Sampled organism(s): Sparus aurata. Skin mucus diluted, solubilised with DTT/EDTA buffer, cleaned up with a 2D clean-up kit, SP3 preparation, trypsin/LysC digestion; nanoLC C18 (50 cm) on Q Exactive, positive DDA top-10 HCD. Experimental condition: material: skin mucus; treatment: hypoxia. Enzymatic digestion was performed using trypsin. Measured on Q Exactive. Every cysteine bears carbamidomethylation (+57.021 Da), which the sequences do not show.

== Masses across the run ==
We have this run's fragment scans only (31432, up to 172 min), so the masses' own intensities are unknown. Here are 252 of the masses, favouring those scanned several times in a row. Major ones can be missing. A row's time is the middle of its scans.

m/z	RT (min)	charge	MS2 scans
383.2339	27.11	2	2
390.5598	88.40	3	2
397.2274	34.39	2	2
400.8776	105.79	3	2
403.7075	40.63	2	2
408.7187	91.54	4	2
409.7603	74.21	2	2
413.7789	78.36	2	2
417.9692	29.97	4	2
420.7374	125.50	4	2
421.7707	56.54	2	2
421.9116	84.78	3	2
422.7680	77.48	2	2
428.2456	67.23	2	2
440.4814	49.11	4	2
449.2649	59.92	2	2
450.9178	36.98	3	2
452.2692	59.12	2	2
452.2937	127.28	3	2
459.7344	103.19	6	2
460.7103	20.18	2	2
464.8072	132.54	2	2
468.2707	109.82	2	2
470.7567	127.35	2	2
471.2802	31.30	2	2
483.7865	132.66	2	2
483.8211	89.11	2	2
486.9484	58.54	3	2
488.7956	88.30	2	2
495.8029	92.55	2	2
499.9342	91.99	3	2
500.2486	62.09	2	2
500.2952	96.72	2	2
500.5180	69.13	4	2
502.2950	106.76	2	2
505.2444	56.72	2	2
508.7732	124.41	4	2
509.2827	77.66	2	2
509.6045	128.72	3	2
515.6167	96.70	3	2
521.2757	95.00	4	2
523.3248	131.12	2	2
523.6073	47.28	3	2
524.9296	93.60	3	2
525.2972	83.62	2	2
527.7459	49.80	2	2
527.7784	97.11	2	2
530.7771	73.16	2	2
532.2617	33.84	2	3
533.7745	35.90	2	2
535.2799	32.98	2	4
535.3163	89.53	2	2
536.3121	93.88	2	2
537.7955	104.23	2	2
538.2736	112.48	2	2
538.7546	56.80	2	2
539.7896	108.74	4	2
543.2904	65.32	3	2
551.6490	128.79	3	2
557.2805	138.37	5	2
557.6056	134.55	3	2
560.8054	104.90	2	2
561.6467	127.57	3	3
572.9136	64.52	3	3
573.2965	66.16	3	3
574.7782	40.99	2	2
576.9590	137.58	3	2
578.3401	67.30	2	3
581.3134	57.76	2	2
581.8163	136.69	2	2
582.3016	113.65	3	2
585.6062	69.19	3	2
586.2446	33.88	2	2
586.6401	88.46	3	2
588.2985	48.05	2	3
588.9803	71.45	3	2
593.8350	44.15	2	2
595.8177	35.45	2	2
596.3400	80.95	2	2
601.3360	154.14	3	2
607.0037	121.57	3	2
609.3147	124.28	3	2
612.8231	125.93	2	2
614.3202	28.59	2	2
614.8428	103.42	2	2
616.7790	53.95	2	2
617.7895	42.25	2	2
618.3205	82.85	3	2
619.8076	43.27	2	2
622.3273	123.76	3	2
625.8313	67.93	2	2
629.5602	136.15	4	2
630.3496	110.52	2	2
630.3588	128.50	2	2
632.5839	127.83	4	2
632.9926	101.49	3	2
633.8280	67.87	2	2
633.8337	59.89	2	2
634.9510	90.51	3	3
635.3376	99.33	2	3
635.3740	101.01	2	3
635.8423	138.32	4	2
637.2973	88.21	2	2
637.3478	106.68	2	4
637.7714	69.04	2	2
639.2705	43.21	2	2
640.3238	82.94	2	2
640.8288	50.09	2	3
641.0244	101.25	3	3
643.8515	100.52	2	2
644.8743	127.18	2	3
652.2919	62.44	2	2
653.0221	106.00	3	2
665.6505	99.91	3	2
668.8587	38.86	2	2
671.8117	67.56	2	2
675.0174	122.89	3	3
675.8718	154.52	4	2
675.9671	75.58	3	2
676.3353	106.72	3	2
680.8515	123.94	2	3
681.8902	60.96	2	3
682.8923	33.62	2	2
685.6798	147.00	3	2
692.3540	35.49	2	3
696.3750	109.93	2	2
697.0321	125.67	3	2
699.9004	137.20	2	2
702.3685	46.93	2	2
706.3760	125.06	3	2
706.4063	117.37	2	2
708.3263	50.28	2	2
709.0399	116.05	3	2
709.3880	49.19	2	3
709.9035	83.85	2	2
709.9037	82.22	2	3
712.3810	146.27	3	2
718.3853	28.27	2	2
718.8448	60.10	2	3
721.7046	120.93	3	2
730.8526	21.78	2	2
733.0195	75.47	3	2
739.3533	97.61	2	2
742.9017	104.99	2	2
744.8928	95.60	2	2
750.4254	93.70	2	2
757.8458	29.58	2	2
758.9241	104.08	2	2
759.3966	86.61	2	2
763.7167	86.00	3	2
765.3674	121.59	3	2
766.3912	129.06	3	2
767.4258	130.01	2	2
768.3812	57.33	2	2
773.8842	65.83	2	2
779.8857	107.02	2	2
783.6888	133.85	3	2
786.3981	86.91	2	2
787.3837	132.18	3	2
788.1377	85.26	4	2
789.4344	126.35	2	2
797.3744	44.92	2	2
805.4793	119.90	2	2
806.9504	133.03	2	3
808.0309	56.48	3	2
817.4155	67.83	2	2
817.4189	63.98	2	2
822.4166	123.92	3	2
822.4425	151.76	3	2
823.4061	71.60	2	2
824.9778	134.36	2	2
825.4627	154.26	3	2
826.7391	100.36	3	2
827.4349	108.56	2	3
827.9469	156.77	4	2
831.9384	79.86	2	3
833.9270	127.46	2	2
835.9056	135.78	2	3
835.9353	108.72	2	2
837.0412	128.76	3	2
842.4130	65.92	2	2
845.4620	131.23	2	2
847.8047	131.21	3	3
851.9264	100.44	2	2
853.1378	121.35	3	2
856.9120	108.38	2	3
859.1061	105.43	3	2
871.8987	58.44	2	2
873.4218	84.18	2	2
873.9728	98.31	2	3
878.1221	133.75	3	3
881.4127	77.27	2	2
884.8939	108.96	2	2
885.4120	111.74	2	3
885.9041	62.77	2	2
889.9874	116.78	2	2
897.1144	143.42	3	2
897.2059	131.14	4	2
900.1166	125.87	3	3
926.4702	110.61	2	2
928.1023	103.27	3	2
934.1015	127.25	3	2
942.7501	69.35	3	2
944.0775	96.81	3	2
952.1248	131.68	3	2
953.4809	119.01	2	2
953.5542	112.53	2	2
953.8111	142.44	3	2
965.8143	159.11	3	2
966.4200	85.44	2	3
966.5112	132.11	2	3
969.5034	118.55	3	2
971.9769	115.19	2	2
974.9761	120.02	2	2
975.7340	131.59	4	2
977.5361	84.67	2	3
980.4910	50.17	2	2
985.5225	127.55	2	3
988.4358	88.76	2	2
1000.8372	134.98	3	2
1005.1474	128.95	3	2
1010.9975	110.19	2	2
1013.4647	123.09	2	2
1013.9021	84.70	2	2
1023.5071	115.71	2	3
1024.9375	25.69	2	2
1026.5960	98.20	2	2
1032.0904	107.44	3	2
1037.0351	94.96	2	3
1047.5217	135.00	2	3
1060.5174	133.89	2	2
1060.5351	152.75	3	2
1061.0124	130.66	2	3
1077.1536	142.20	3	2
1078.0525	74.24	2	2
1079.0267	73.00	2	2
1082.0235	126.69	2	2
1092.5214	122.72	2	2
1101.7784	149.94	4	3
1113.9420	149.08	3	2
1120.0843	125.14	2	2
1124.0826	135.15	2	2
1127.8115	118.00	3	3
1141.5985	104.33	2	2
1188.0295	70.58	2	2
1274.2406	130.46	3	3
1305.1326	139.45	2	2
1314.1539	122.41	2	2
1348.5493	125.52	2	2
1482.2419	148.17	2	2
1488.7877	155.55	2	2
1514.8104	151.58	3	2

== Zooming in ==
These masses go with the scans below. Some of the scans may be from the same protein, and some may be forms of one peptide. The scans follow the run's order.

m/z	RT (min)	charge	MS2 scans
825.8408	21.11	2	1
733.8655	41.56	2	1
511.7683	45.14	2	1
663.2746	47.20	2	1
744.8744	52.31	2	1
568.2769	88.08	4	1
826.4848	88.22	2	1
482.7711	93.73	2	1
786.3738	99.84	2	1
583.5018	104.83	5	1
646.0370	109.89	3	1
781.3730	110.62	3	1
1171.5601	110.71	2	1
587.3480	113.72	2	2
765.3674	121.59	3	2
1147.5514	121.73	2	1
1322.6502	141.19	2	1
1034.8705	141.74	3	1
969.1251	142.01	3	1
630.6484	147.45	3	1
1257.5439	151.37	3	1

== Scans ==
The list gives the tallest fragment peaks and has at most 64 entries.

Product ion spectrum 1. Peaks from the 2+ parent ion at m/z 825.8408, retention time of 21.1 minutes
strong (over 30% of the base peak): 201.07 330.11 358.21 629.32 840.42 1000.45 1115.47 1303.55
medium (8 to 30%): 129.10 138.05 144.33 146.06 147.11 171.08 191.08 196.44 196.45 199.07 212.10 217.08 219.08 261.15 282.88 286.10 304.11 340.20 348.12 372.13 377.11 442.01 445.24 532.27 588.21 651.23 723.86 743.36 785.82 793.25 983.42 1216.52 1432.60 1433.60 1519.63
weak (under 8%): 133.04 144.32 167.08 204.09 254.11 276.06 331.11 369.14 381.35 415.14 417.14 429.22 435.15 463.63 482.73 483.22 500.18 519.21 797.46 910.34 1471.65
Ion assignments: y_1 +K 147.11; y_2 +N 261.15; y_3 +P 358.21; y_4 +S 445.24; y_5 +S 532.27; y_6 +P 629.32; y_7 +N 743.36; y_8 +P 840.42; y_9 +C 1000.45; y_10 +D 1115.47; y_11 +T 1216.52; y_12 +S 1303.55; y_13 +E 1432.60; y_14 +S 1519.63; b_2 +MS 219.08; b_3 +E 348.12; b_4 +S 435.15; b_6 +TD 651.23; y_1-H2O 129.10; y_3-H2O 340.20; y_9-NH3 983.42; b_2-H2O 201.07; b_3-H2O 330.11; b_4-H2O 417.14; b_7-H2O 793.25; a_2 191.08; internal SE-H2O 199.07; internal PN 212.10; internal SE 217.08; internal DC 276.06; internal SES-H2O 286.10; internal SES 304.11; internal CPN 372.13; internal TDC 377.11; internal PNPSS 483.22; immonium C(cam) 133.04; y_13 iso1 1433.60
ID: MSESTDCPNPSSPNK
Match confidence: confident, 99%
Next best: none found

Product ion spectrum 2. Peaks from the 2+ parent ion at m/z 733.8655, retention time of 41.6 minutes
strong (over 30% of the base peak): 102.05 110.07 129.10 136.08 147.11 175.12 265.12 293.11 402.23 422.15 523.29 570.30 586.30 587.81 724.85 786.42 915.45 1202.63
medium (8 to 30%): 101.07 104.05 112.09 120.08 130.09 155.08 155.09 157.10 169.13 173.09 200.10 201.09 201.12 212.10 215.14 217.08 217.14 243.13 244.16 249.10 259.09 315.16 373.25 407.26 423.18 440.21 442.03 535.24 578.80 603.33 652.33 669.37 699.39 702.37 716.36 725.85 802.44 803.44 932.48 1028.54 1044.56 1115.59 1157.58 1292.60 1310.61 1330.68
Ion assignments: y_1 +R 175.12; y_5 603.33; y_7 +SL 803.44; y_7 2+ 402.23; y_8 +E 932.48; y_9 2+ +L 523.29; y_10 2+ +E 587.81; y_11 2+ +E 652.33; b_2 +YE 293.11; b_3 +E 422.15; b_4 +L 535.24; b_11 1292.60; y_5-NH3 586.30; y_6-NH3 699.39; y_7-NH3 786.42; y_8-NH3 915.45; y_9-NH3 1028.54; y_10-NH3 1157.58; y_10-H2O 2+ 578.80; a_2 265.12; precursor-H2O 2+ 724.85; internal SL 201.12; internal EL-CO 215.14; internal ES 217.08; internal EL 243.13; internal EE 259.09; immonium E 102.05; immonium R-NH3 112.09; immonium Y 136.08
ID: YEELESLSANRR
Match confidence: confident, 99%
Next best: none found

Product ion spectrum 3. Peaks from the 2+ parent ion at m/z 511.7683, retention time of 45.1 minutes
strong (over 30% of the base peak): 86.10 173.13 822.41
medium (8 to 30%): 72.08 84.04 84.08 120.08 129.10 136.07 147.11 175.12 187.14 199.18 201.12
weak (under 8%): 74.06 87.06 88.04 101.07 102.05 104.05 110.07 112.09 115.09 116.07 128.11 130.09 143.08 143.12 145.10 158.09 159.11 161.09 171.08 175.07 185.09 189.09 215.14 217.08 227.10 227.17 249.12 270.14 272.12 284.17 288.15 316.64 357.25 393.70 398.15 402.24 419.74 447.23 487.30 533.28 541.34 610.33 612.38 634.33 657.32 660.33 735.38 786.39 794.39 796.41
Ion assignments: y_1 +R 175.12; y_3 +LN 402.24; y_4 +M 533.28; y_5 +T 634.33; y_6 +T 735.38; y_7 +S 822.41; b_2 +SI 201.12; b_3 +S 288.15; y_1-NH3 158.09; b_3-H2O 270.14; a_2 173.13; internal ST-CO 161.09; internal ST-H2O 171.08; internal ST 189.09; immonium T 74.06; immonium L/I 86.10; immonium N 87.06; immonium M 104.05; immonium R-NH3 112.09
ID: SISTTMLNR
Match confidence: confident, 99%
Next best: none found

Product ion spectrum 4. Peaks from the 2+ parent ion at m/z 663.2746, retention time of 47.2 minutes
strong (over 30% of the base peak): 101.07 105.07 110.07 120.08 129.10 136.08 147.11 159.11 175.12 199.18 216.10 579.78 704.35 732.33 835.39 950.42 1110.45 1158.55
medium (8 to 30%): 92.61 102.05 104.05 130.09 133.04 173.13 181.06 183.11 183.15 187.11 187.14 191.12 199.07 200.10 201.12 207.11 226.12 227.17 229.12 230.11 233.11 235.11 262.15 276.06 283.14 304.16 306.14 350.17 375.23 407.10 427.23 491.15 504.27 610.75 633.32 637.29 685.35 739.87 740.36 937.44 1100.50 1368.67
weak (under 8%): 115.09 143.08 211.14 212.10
Ion assignments: y_1 +R 175.12; y_2 +S 262.15; y_3 +L 375.23; y_4 +E 504.27; y_5 +E 633.32; y_6 +A 704.35; y_7 +M 835.39; y_8 +D 950.42; y_9 +C 1110.45; b_2 +SQ 216.10; b_4 +CD 491.15; y_10-H2O 2+ 610.75; b_2-NH3 199.07; internal CDM 407.10; immonium Q 101.07; immonium E 102.05; immonium M 104.05; immonium C(cam) 133.04
ID: SQCDMAEELSR
Match confidence: confident, 99%
Next best: none found

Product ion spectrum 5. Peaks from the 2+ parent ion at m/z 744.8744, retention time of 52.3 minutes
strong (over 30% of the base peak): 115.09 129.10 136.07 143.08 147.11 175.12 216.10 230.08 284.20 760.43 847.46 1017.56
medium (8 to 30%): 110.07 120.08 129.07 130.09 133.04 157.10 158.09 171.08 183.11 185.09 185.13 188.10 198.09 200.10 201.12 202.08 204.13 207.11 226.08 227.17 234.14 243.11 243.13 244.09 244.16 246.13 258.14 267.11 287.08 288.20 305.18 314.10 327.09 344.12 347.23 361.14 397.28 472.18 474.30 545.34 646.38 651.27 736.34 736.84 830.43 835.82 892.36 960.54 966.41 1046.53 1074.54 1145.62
Ion assignments: y_1 +R 175.12; y_2 +L 288.20; y_4 +SV 474.30; y_5 +A 545.34; y_6 +T 646.38; y_7 +N 760.43; y_8 +S 847.46; y_9 +L 960.54; y_10 +G 1017.56; y_11 +Q 1145.62; b_2 +ND 230.08; b_3 +N 344.12; b_4 +Q 472.18; y_1-NH3 158.09; y_8-NH3 830.43; b_3-NH3 327.09; a_2 202.08; internal GLS 258.14
ID: NDNQGLSNTASVLR
Match confidence: confident, 99%
Next best: none found

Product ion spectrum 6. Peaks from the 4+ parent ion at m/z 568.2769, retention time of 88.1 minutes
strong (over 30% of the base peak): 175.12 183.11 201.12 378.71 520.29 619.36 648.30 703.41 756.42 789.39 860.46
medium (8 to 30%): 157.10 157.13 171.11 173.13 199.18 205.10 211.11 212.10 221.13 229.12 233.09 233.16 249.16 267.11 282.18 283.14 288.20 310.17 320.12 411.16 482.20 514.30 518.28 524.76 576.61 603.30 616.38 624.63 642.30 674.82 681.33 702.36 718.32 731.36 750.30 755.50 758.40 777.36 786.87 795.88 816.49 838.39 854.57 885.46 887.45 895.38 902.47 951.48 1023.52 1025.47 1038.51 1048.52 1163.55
Ion assignments: y_1 +R 175.12; y_2 +L 288.20; y_4 +TM 520.29; y_5 +V 619.36; y_6 +H 756.42; y_6 2+ 378.71; y_7 +E 885.46; y_8 +Y 1048.52; y_8 2+ 524.76; y_9 +D 1163.55; y_11 2+ +GQ 674.82; y_12 2+ +L 731.36; y_13 2+ +E 795.88; y_14 3+ +H 576.61; y_16 3+ +GS 624.63; y_17 3+ +A 648.30; y_18 3+ +V 681.33; b_2 +EV 229.12; y_13-H2O 2+ 786.87; b_2-H2O 211.11; b_3-H2O 310.17; a_2 201.12; internal VA 171.11; internal TM-CO 205.10; internal TM 233.09; internal HE 267.11; internal GSHE 411.16
ID: EVVAGSHELGQDYEHVTMLR
Match confidence: confident, 99%
Next best: none found

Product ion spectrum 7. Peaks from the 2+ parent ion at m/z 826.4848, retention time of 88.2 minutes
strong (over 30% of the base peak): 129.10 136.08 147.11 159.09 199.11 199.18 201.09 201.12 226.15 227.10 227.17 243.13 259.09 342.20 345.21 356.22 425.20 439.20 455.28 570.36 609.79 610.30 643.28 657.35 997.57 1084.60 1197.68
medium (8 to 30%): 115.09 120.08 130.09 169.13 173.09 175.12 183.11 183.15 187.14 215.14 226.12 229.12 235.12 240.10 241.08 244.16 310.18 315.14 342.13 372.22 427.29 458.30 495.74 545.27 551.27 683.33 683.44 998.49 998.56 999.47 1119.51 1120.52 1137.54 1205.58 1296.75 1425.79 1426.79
Ion assignments: y_1 +K 147.11; y_3 +PT 345.21; y_5 +PK 570.36; y_6 +L 683.44; y_9 +GEQ 997.57; y_10 +S 1084.60; y_11 +L 1197.68; y_12 +V 1296.75; y_13 +E 1425.79; b_2 +LL 227.17; b_3 +E 356.22; b_4 +V 455.28; y_1-H2O 129.10; y_1-NH3 130.09; a_2 199.18; a_4 427.29; internal LEV 342.20; y_13 iso1 1426.79
ID: LLEVLSGEQLPKPTK
Match confidence: confident, 99%
Next best: none found

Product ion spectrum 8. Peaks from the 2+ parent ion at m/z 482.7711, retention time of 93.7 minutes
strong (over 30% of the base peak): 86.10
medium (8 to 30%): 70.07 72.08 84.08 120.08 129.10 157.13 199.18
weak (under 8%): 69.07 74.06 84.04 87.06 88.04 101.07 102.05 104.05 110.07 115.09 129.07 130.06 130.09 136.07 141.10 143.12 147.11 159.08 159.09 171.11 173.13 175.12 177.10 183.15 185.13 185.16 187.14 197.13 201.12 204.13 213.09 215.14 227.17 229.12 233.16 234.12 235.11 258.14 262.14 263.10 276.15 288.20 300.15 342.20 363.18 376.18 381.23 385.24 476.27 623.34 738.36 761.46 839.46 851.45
Ion assignments: y_1 +K 147.11; y_2 +E 276.15; y_3 +S 363.18; y_4 +L 476.27; y_5 +F 623.34; y_6 +D 738.36; y_7 +I 851.45; b_2 +LI 227.17; b_3 +D 342.20; y_1-H2O 129.10; y_1-NH3 130.09; y_2-H2O 258.14; a_2 199.18; internal LS-CO 173.13; internal LS 201.12; internal ID 229.12; internal DF-CO 235.11; internal DF 263.10; internal IDF 376.18; immonium E-H2O 84.04; immonium K-NH3 84.08; immonium L/I 86.10; immonium D 88.04; immonium E 102.05; immonium F 120.08
ID: LIDFLSEK
Match confidence: confident, 99%
Next best: none found

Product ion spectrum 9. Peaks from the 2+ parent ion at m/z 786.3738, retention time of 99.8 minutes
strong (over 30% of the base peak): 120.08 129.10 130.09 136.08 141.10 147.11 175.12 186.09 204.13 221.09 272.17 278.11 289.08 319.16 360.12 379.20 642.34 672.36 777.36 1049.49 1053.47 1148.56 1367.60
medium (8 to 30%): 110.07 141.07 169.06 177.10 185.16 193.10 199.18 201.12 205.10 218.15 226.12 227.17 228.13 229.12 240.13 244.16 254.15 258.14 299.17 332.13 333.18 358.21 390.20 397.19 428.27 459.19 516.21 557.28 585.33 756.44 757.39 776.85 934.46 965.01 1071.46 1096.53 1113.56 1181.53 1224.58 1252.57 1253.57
Ion assignments: y_1 +R 175.12; y_2 +P 272.17; y_3 +R 428.27; y_6 +EAE 757.39; y_10 1113.56; y_10 2+ 557.28; y_12 2+ +AV 642.34; b_2 +(+42.01)-MD 289.08; b_3 +A 360.12; b_4 +V 459.19; b_5 +G 516.21; y_10-NH3 1096.53; a_3 332.13; precursor-H2O 2+ 777.36; internal AVG 228.13; internal AVGA 299.17
ID: (+42.01)-MDAVGALDEAERPR
Match confidence: fairly confident, 90%
Next best: none found

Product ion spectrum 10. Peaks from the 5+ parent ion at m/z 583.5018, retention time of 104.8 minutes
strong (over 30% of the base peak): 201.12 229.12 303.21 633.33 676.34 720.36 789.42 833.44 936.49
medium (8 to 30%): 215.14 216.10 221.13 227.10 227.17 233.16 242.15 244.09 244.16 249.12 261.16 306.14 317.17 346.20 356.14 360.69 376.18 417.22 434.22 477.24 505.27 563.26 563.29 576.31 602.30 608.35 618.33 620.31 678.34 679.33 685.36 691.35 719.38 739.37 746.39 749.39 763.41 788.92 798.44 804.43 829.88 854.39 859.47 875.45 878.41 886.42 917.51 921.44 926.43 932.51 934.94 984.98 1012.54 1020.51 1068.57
Ion assignments: y_2 +KR 303.21; y_4 +SD 505.27; y_5 +A 576.31; y_6 +G 633.33; y_6 2+ 317.17; y_7 +S 720.36; y_7 2+ 360.69; y_8 +L 833.44; y_8 2+ 417.22; y_9 +V 932.51; y_14 2+ 749.39; b_7 620.31; b_8 +V 719.38; b_17 2+ 886.42; b_18 2+ +P 934.94; b_7-H2O 602.30; b_18-NH3 2+ 926.43; internal AGS 216.10; internal PEE 356.14
ID: LPGHAGSVNEVAFHPEEPIVLSGASDKR
Match confidence: fairly confident, 90%
Next best: none found
Probable co-eluting peptide: RATLNELVDYVSTNR, charge 3, m/z 584.31; its peaks: y_4 477.24; b_6 685.36; y_6 739.37; b_7 798.44; y_7 854.39; b_9 1012.54

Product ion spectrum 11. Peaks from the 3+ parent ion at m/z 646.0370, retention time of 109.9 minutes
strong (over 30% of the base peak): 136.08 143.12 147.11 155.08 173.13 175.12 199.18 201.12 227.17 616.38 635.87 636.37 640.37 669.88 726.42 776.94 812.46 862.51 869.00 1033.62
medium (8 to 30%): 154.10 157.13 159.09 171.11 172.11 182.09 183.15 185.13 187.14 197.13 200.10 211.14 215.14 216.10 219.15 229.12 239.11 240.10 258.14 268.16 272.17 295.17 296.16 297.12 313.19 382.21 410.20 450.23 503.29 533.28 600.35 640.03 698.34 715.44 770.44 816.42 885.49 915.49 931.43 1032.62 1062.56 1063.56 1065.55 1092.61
Ion assignments: y_1 +R 175.12; y_2 +P 272.17; y_5 +ATR 600.35; y_8 +GID 885.49; y_13 2+ 669.88; y_14 2+ +I 726.42; y_15 2+ +T 776.94; y_16 2+ +A 812.46; y_17 2+ +L 869.00; b_2 +QA 200.10; b_3 +L 313.19; b_2-H2O 182.09; b_3-H2O 295.17; b_3-NH3 296.16; a_2 172.11; precursor-H2O 3+ 640.03; precursor-NH3 3+ 640.37; internal IGP 268.16
ID: QALATIGPISVGIDATRPR
Match confidence: confident, 99%
Next best: none found

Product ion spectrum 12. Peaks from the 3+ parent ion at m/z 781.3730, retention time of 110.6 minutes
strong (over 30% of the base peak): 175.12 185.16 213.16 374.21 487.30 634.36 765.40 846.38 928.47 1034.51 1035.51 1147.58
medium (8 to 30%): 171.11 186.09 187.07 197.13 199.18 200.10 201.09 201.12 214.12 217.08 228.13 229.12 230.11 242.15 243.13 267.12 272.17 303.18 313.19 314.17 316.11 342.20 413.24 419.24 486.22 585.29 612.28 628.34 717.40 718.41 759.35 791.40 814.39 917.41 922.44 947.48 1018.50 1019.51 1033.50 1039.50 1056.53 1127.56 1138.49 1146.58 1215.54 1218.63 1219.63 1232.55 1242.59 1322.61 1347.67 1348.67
Ion assignments: y_1 +R 175.12; y_2 +Q 303.18; y_3 +A 374.21; y_4 +L 487.30; y_5 +F 634.36; y_6 +M 765.40; y_7 +Y 928.47; y_8 +Q 1056.53; y_9 +A 1127.56; y_10 +D 1242.59; b_2 +AV 171.11; b_3 +G 228.13; b_5 +EE 486.22; b_6 +V 585.29; b_8 +TQ 814.39; b_12 1215.54; y_8-NH3 1039.50; internal LAQ 313.19; internal GEE 316.11
ID: AVGEEVTQGQTDAQYMFLAQR
Match confidence: confident, 99%
Next best: none found
Probable co-eluting peptide: VLEALSNDGQLFPR, charge 2, m/z 779.91; its peaks: b_2 213.16; y_2 272.17; b_3 342.20; b_4 413.24; y_3 419.24; y_6 717.40; y_9 1033.50

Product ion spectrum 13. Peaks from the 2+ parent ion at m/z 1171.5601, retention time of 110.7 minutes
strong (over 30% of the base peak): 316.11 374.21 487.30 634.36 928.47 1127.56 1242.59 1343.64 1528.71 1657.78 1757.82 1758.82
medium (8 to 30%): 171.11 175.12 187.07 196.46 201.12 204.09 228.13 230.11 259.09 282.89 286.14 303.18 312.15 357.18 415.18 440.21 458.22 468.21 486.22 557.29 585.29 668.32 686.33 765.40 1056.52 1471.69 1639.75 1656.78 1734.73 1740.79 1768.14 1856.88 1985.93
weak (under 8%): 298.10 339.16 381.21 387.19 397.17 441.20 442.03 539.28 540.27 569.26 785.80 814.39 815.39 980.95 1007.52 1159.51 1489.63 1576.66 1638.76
The same neutral mass as scan 12, at another charge and at about the same time. Shared peaks include scan 12's y_3, y_4, y_5, y_6, y_7, y_8, y_9 and y_10.
Ion assignments: y_1 +R 175.12; y_2 +Q 303.18; y_3 +A 374.21; y_4 +L 487.30; y_5 +F 634.36; y_6 +M 765.40; y_7 +Y 928.47; y_8 +Q 1056.52; y_9 +A 1127.56; y_10 +D 1242.59; y_11 +T 1343.64; y_12 +Q 1471.69; y_13 +G 1528.71; y_14 +Q 1656.78; y_15 +T 1757.82; y_16 +V 1856.88; y_17 +E 1985.93; b_2 +AV 171.11; b_3 +G 228.13; b_4 +E 357.18; b_5 +E 486.22; b_6 +V 585.29; b_7 +T 686.33; b_8 +Q 814.39; y_14-H2O 1638.76; y_14-NH3 1639.75; y_15-NH3 1740.79; b_4-H2O 339.16; b_5-H2O 468.21; b_7-H2O 668.32; a_5 458.22; a_6 557.29; internal GE 187.07; internal VT 201.12; internal TQ 230.11; internal EE 259.09; internal VGE 286.14; internal GEE-H2O 298.10; internal GEE 316.11; internal VGEE 415.18; y_14 iso1 1657.78; y_15 iso1 1758.82
ID: AVGEEVTQGQTDAQYMFLAQR
Match confidence: confident, 99%
Next best: none found

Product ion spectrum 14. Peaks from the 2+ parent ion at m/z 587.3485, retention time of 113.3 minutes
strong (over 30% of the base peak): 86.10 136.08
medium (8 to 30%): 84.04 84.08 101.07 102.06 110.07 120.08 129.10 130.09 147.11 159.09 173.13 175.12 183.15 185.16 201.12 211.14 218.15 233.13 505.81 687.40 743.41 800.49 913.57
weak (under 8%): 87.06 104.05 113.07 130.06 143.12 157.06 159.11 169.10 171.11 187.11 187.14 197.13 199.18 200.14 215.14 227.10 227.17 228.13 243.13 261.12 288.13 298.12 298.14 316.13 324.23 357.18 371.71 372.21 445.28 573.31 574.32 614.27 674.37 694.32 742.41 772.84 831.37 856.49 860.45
Ion assignments: y_1 +K 147.11; y_2 +A 218.15; y_4 +NI 445.28; y_5 +E 574.32; y_6 +L 687.40; y_7 +L 800.49; y_8 +L 913.57; y_9 2+ +P 505.81; b_2 +YP 261.12; y_1-H2O 129.10; y_1-NH3 130.09; y_2-H2O 200.14; y_2-NH3 201.12; a_2 233.13; internal PL-CO 183.15; internal LL-CO 199.18; internal PL 211.14; internal LE-CO 215.14; internal LL 227.17; internal NI 228.13; internal LE 243.13; internal PLL 324.23; internal LEN 357.18; immonium E-H2O 84.04; immonium K-NH3 84.08; immonium L/I 86.10; immonium N 87.06; immonium E 102.06; immonium Y 136.08
ID: YPLLLENIAK
Match confidence: confident, 99%
Next best: none found

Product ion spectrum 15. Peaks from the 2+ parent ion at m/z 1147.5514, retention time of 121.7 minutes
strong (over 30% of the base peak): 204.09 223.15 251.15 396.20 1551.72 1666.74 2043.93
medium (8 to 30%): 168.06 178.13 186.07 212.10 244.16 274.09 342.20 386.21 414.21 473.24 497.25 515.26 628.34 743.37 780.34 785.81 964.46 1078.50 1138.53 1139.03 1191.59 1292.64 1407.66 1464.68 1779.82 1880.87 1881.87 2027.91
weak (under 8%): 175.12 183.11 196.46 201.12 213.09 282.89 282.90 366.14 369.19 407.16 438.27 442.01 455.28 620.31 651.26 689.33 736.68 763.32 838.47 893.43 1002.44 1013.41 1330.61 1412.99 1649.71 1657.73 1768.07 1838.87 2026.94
Ion assignments: y_1 +R 175.12; y_3 +PN 386.21; y_4 +S 473.24; y_5 +F 620.31; y_6 +C 780.34; y_7 +L 893.43; y_8 +A 964.46; y_9 +N 1078.50; y_10 +I 1191.59; y_11 +T 1292.64; y_12 +D 1407.66; y_13 +G 1464.68; y_14 +S 1551.72; y_15 +D 1666.74; y_16 +L 1779.82; y_17 +T 1880.87; y_18 +Y 2043.93; b_2 +HL 251.15; b_3 +Y 414.21; b_4 +T 515.26; b_5 +L 628.34; b_6 +D 743.37; b_9 +SGD 1002.44; b_12 +TIN 1330.61; y_3-NH3 369.19; y_6-NH3 763.32; y_15-NH3 1649.71; b_3-H2O 396.20; b_4-H2O 497.25; b_15-NH3 1657.73; a_2 223.15; precursor-H2O 2+ 1138.53; precursor-NH3 2+ 1139.03; internal PN 212.10; y_17 iso1 1881.87
ID: HLYTLDSGDTINALCFSPNR
Match confidence: confident, 99%
Next best: none found

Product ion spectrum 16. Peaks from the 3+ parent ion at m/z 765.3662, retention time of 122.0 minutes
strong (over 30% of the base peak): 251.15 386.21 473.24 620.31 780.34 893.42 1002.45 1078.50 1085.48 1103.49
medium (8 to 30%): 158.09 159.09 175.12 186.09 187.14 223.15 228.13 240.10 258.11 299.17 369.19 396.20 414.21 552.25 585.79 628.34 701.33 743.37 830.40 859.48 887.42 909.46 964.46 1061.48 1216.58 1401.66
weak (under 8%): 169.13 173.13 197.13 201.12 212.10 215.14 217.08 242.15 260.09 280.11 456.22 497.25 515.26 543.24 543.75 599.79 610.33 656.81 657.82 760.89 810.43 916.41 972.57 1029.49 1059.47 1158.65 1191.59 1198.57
The same neutral mass as scan 15, at another charge and at about the same time. Shared peaks include scan 15's y_3, y_4, y_5, y_6, y_7, y_8, y_9 and y_10.
Ion assignments: y_1 +R 175.12; y_3 +PN 386.21; y_4 +S 473.24; y_5 +F 620.31; y_6 +C 780.34; y_7 +L 893.42; y_8 +A 964.46; y_9 +N 1078.50; y_10 +I 1191.59; b_2 +HL 251.15; b_3 +Y 414.21; b_4 +T 515.26; b_5 +L 628.34; b_6 +D 743.37; b_7 +S 830.40; b_8 +G 887.42; b_9 +D 1002.45; b_10 +T 1103.49; b_10 2+ 552.25; b_11 +I 1216.58; b_13 +NA 1401.66; b_13 2+ 701.33; y_1-NH3 158.09; y_3-NH3 369.19; y_4-NH3 456.22; y_9-NH3 1061.48; b_3-H2O 396.20; b_4-H2O 497.25; b_5-H2O 610.33; b_10-H2O 1085.48; b_10-H2O 2+ 543.24; b_11-H2O 1198.57; b_11-H2O 2+ 599.79; b_12-H2O 2+ 656.81; a_2 223.15; internal NA 186.09; internal TL-CO 187.14; internal TL-H2O 197.13; internal PN 212.10; internal TL 215.14; internal DT 217.08; internal IN 228.13; internal DSG 260.09; internal INA 299.17; b_10-H2O 2+ iso1 543.75
ID: HLYTLDSGDTINALCFSPNR
Match confidence: confident, 99%
Next best: none found

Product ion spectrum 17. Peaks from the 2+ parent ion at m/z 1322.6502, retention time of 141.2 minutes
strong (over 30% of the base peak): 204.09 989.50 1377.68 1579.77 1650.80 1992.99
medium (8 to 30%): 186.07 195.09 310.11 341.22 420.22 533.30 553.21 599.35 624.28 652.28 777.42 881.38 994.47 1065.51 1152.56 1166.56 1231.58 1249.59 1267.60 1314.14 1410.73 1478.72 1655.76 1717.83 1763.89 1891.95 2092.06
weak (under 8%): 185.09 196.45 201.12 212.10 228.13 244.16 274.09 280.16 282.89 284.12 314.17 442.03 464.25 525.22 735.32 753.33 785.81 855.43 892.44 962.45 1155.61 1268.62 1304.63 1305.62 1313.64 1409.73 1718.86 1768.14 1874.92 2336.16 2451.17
Ion assignments: y_4 420.22; y_5 +L 533.30; y_7 +MI 777.42; y_9 +PD 989.50; y_10 +Y 1152.56; y_12 +PQ 1377.68; y_13 +T 1478.72; y_14 +T 1579.77; y_15 +A 1650.80; y_16 +I 1763.89; y_17 +Q 1891.95; y_18 +T 1992.99; y_19 +V 2092.06; b_2 +GH 195.09; b_3 +N(+0.98) 310.11; b_5 +GW 553.21; b_6 +V 652.28; b_7 +T 753.33; b_8 +Q 881.38; b_9 +I 994.47; b_10 +A 1065.51; b_11 +T 1166.56; b_12 +T 1267.60; b_15 +PQY 1655.76; y_17-NH3 1874.92; b_7-H2O 735.32; b_12-H2O 1249.59; a_5 525.22; a_6 624.28; precursor-H2O 2+ 1313.64; internal VT 201.12; precursor-H2O 2+ iso1 1314.14
ID: GHN(+0.98)GWVTQIATTPQYPDMILSASR
Match confidence: confident, 98%
Next best: none found

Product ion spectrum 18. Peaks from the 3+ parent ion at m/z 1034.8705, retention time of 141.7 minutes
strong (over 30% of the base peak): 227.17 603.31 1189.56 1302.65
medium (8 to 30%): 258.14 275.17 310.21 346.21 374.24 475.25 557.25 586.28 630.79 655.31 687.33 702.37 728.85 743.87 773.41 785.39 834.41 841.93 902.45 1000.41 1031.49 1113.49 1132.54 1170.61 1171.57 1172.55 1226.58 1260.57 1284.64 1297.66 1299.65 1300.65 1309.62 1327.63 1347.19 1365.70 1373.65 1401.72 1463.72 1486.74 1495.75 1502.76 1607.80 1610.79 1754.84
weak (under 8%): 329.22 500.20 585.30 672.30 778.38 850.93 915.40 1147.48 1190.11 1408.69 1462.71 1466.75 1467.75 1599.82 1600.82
Ion assignments: none
ID: no reliable match

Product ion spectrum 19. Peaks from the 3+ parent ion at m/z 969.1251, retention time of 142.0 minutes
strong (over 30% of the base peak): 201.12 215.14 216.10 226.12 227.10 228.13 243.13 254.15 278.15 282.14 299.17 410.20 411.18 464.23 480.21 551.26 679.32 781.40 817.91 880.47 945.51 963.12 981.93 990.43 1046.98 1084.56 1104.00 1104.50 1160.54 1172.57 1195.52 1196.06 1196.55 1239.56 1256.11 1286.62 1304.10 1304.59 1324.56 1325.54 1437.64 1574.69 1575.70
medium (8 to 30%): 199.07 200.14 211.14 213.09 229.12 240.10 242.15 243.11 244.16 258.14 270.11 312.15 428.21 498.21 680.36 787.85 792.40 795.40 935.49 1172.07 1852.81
Ion assignments: y_2 +MK 278.15; y_3 +W 464.23; y_4 +S 551.26; y_5 +Q 679.32; y_6 +I 792.40; y_9 +CNE 1195.52; y_10 +E 1324.56; y_11 +L 1437.64; y_12 +H 1574.69; y_12 2+ 787.85; y_15 2+ +QNY 990.43; y_16 2+ +I 1046.98; y_17 2+ +N 1104.00; y_18 2+ +L 1160.54; y_19 2+ +A 1196.06; y_20 2+ +S 1239.56; y_21 2+ +E 1304.10; b_3 +QGL 299.17; b_4 +E 428.21; y_15-NH3 2+ 981.93; b_3-NH3 282.14; b_4-H2O 410.20; b_4-NH3 411.18; b_5-NH3 498.21; b_8-H2O 795.40; precursor-H2O 3+ 963.12; internal LN-CO 200.14; internal LE-CO 215.14; internal QS 216.10; internal LN 228.13; internal IQ 242.15; internal QN 243.11; internal LE 243.13; y_17 2+ iso1 1104.50; y_19 2+ iso1 1196.55; y_21 2+ iso1 1304.59; y_12 iso1 1575.70
ID: QGLESALNIQNYHLECNEIQSWMK
Match confidence: confident, 99%
Next best: none found

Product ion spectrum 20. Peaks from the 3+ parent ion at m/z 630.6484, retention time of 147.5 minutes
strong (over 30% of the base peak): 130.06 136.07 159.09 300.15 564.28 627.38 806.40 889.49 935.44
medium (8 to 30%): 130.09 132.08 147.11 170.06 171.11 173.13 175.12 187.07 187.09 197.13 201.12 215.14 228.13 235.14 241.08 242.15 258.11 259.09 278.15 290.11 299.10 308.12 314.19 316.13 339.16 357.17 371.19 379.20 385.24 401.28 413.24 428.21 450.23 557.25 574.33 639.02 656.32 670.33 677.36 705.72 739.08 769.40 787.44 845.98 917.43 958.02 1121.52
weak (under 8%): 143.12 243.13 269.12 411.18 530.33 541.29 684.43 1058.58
Ion assignments: y_1 +K 147.11; y_2 +M 278.15; y_3 +T 379.20; y_4 +A 450.23; y_5 +N 564.28; y_6 +L 677.36; y_7 +E 806.40; y_8 +E 935.44; y_9 +W 1121.52; b_2 +LG 171.11; b_3 +E 300.15; b_4 +I 413.24; b_5 +Q 541.29; b_6 +E 670.33; b_7 +V 769.40; y_1-NH3 130.09; y_8-H2O 917.43; a_2 143.12; a_4 385.24; internal GE 187.07; internal EI-CO 215.14; internal LN 228.13; internal EE-H2O 241.08; internal IQ 242.15; internal EI 243.13; internal QE 258.11; internal EE 259.09; internal WE 316.13; internal QEV-H2O 339.16; internal QEV 357.17; internal EIQ 371.19; internal GEIQ 428.21; immonium W 159.09
ID: LGEIQEVWEELNATMK
Match confidence: confident, 99%
Next best: none found

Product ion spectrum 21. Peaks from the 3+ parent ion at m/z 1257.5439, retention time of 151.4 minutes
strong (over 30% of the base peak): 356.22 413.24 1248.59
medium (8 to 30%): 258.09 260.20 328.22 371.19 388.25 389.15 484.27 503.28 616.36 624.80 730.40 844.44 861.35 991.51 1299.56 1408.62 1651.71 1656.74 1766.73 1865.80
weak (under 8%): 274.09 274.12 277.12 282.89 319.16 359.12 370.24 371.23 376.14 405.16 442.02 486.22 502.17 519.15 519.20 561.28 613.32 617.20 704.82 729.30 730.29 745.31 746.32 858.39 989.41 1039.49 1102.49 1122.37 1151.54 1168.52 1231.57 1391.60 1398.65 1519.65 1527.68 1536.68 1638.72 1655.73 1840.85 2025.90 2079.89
Ion assignments: y_2 +LK 260.20; y_3 +Q 388.25; y_4 +D 503.28; y_5 +I 616.36; y_6 +N 730.40; y_7 +N 844.44; y_8 +F 991.51; y_9 +C 1151.54; y_10 +P 1248.59; y_10 2+ 624.80; y_11 +C 1408.62; y_11 2+ 704.82; y_12 +Q 1536.68; y_13 +D 1651.71; y_14 +D 1766.73; y_15 +V 1865.80; y_17 +DV 2079.89; b_3 +(+42.01)-SII 356.22; b_4 +G 413.24; b_5 +A 484.27; b_6 +E 613.32; y_3-H2O 370.24; y_3-NH3 371.23; y_10-NH3 1231.57; y_11-NH3 1391.60; y_12-NH3 1519.65; a_3 328.22; internal CP 258.09; internal FE 277.12; internal END 359.12; internal IGAE 371.19; internal PCF 405.16; internal DDQC 519.15; internal PCFN 519.20; internal PCFNNI 746.32
ID: (+42.01)-SIIGAEDEDFENDLTDVVDDQCPCFNNIDQLK
Match confidence: confident, 99%
Next best: none found
Probable co-eluting peptide: LCDVGEAIQEVMESYEVELDGK, charge 2, m/z 1257.07; its peaks: b_2 274.12; y_3 319.16; b_3 389.15; y_5 561.28; b_7 745.31; b_8 858.39; y_9 1039.49; y_10 1168.52; y_11 1299.56; y_13 1527.68; y_14 1655.73

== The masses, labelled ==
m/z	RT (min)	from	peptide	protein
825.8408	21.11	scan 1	MSESTDCPNPSSPNK	STK10
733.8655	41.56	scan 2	YEELESLSANRR	SPTBN2
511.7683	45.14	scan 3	SISTTMLNR	arhgef1
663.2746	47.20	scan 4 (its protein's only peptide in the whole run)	SQCDMAEELSR	TXLNA (rests on one peptide)
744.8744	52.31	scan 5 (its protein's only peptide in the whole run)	NDNQGLSNTASVLR	JUNB (rests on one peptide)
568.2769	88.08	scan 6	EVVAGSHELGQDYEHVTMLR	SPTBN2
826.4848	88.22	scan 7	LLEVLSGEQLPKPTK	SPTBN2
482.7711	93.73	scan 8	LIDFLSEK	arhgef1
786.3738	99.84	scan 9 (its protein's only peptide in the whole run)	(+42.01)-MDAVGALDEAERPR	UCK1 (rests on one peptide)
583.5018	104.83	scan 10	LPGHAGSVNEVAFHPEEPIVLSGASDKR	SNRNP40
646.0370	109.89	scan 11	QALATIGPISVGIDATRPR	CTSS
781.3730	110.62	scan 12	AVGEEVTQGQTDAQYMFLAQR	SPTBN2
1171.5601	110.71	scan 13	AVGEEVTQGQTDAQYMFLAQR	SPTBN2
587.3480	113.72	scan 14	YPLLLENIAK	arhgef1
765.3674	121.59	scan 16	HLYTLDSGDTINALCFSPNR	RACK1
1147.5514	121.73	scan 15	HLYTLDSGDTINALCFSPNR	RACK1
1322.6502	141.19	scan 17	GHN(+0.98)GWVTQIATTPQYPDMILSASR	RACK1
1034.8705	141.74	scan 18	unknown	-
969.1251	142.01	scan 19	QGLESALNIQNYHLECNEIQSWMK	SPTBN2
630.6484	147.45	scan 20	LGEIQEVWEELNATMK	SPTBN2
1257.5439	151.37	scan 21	(+42.01)-SIIGAEDEDFENDLTDVVDDQCPCFNNIDQLK	arhgef1

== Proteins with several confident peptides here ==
- Scans 2, 6, 7, 12, 13, 19 and 20: 6 peptides of Spectrin beta chain (SPTBN2, A0A671YL46). These scans cover residues 94-108, 834-845, 952-975, 1040-1055, 1126-1146 and 1720-1739 of its 2377 residues.
- Scans 3, 8, 14 and 21: 4 peptides of Rho guanine nucleotide exchange factor (GEF) 1 (arhgef1, A0A671WCT3). These scans cover residues 69-100, 640-648, 717-726 and 970-977 of its 1127 residues.
- Scans 15, 16 and 17: 2 peptides of Small ribosomal subunit protein RACK1 (RACK1, A0A671VDH3). These scans cover residues 13-36 and 226-245 of its 317 residues.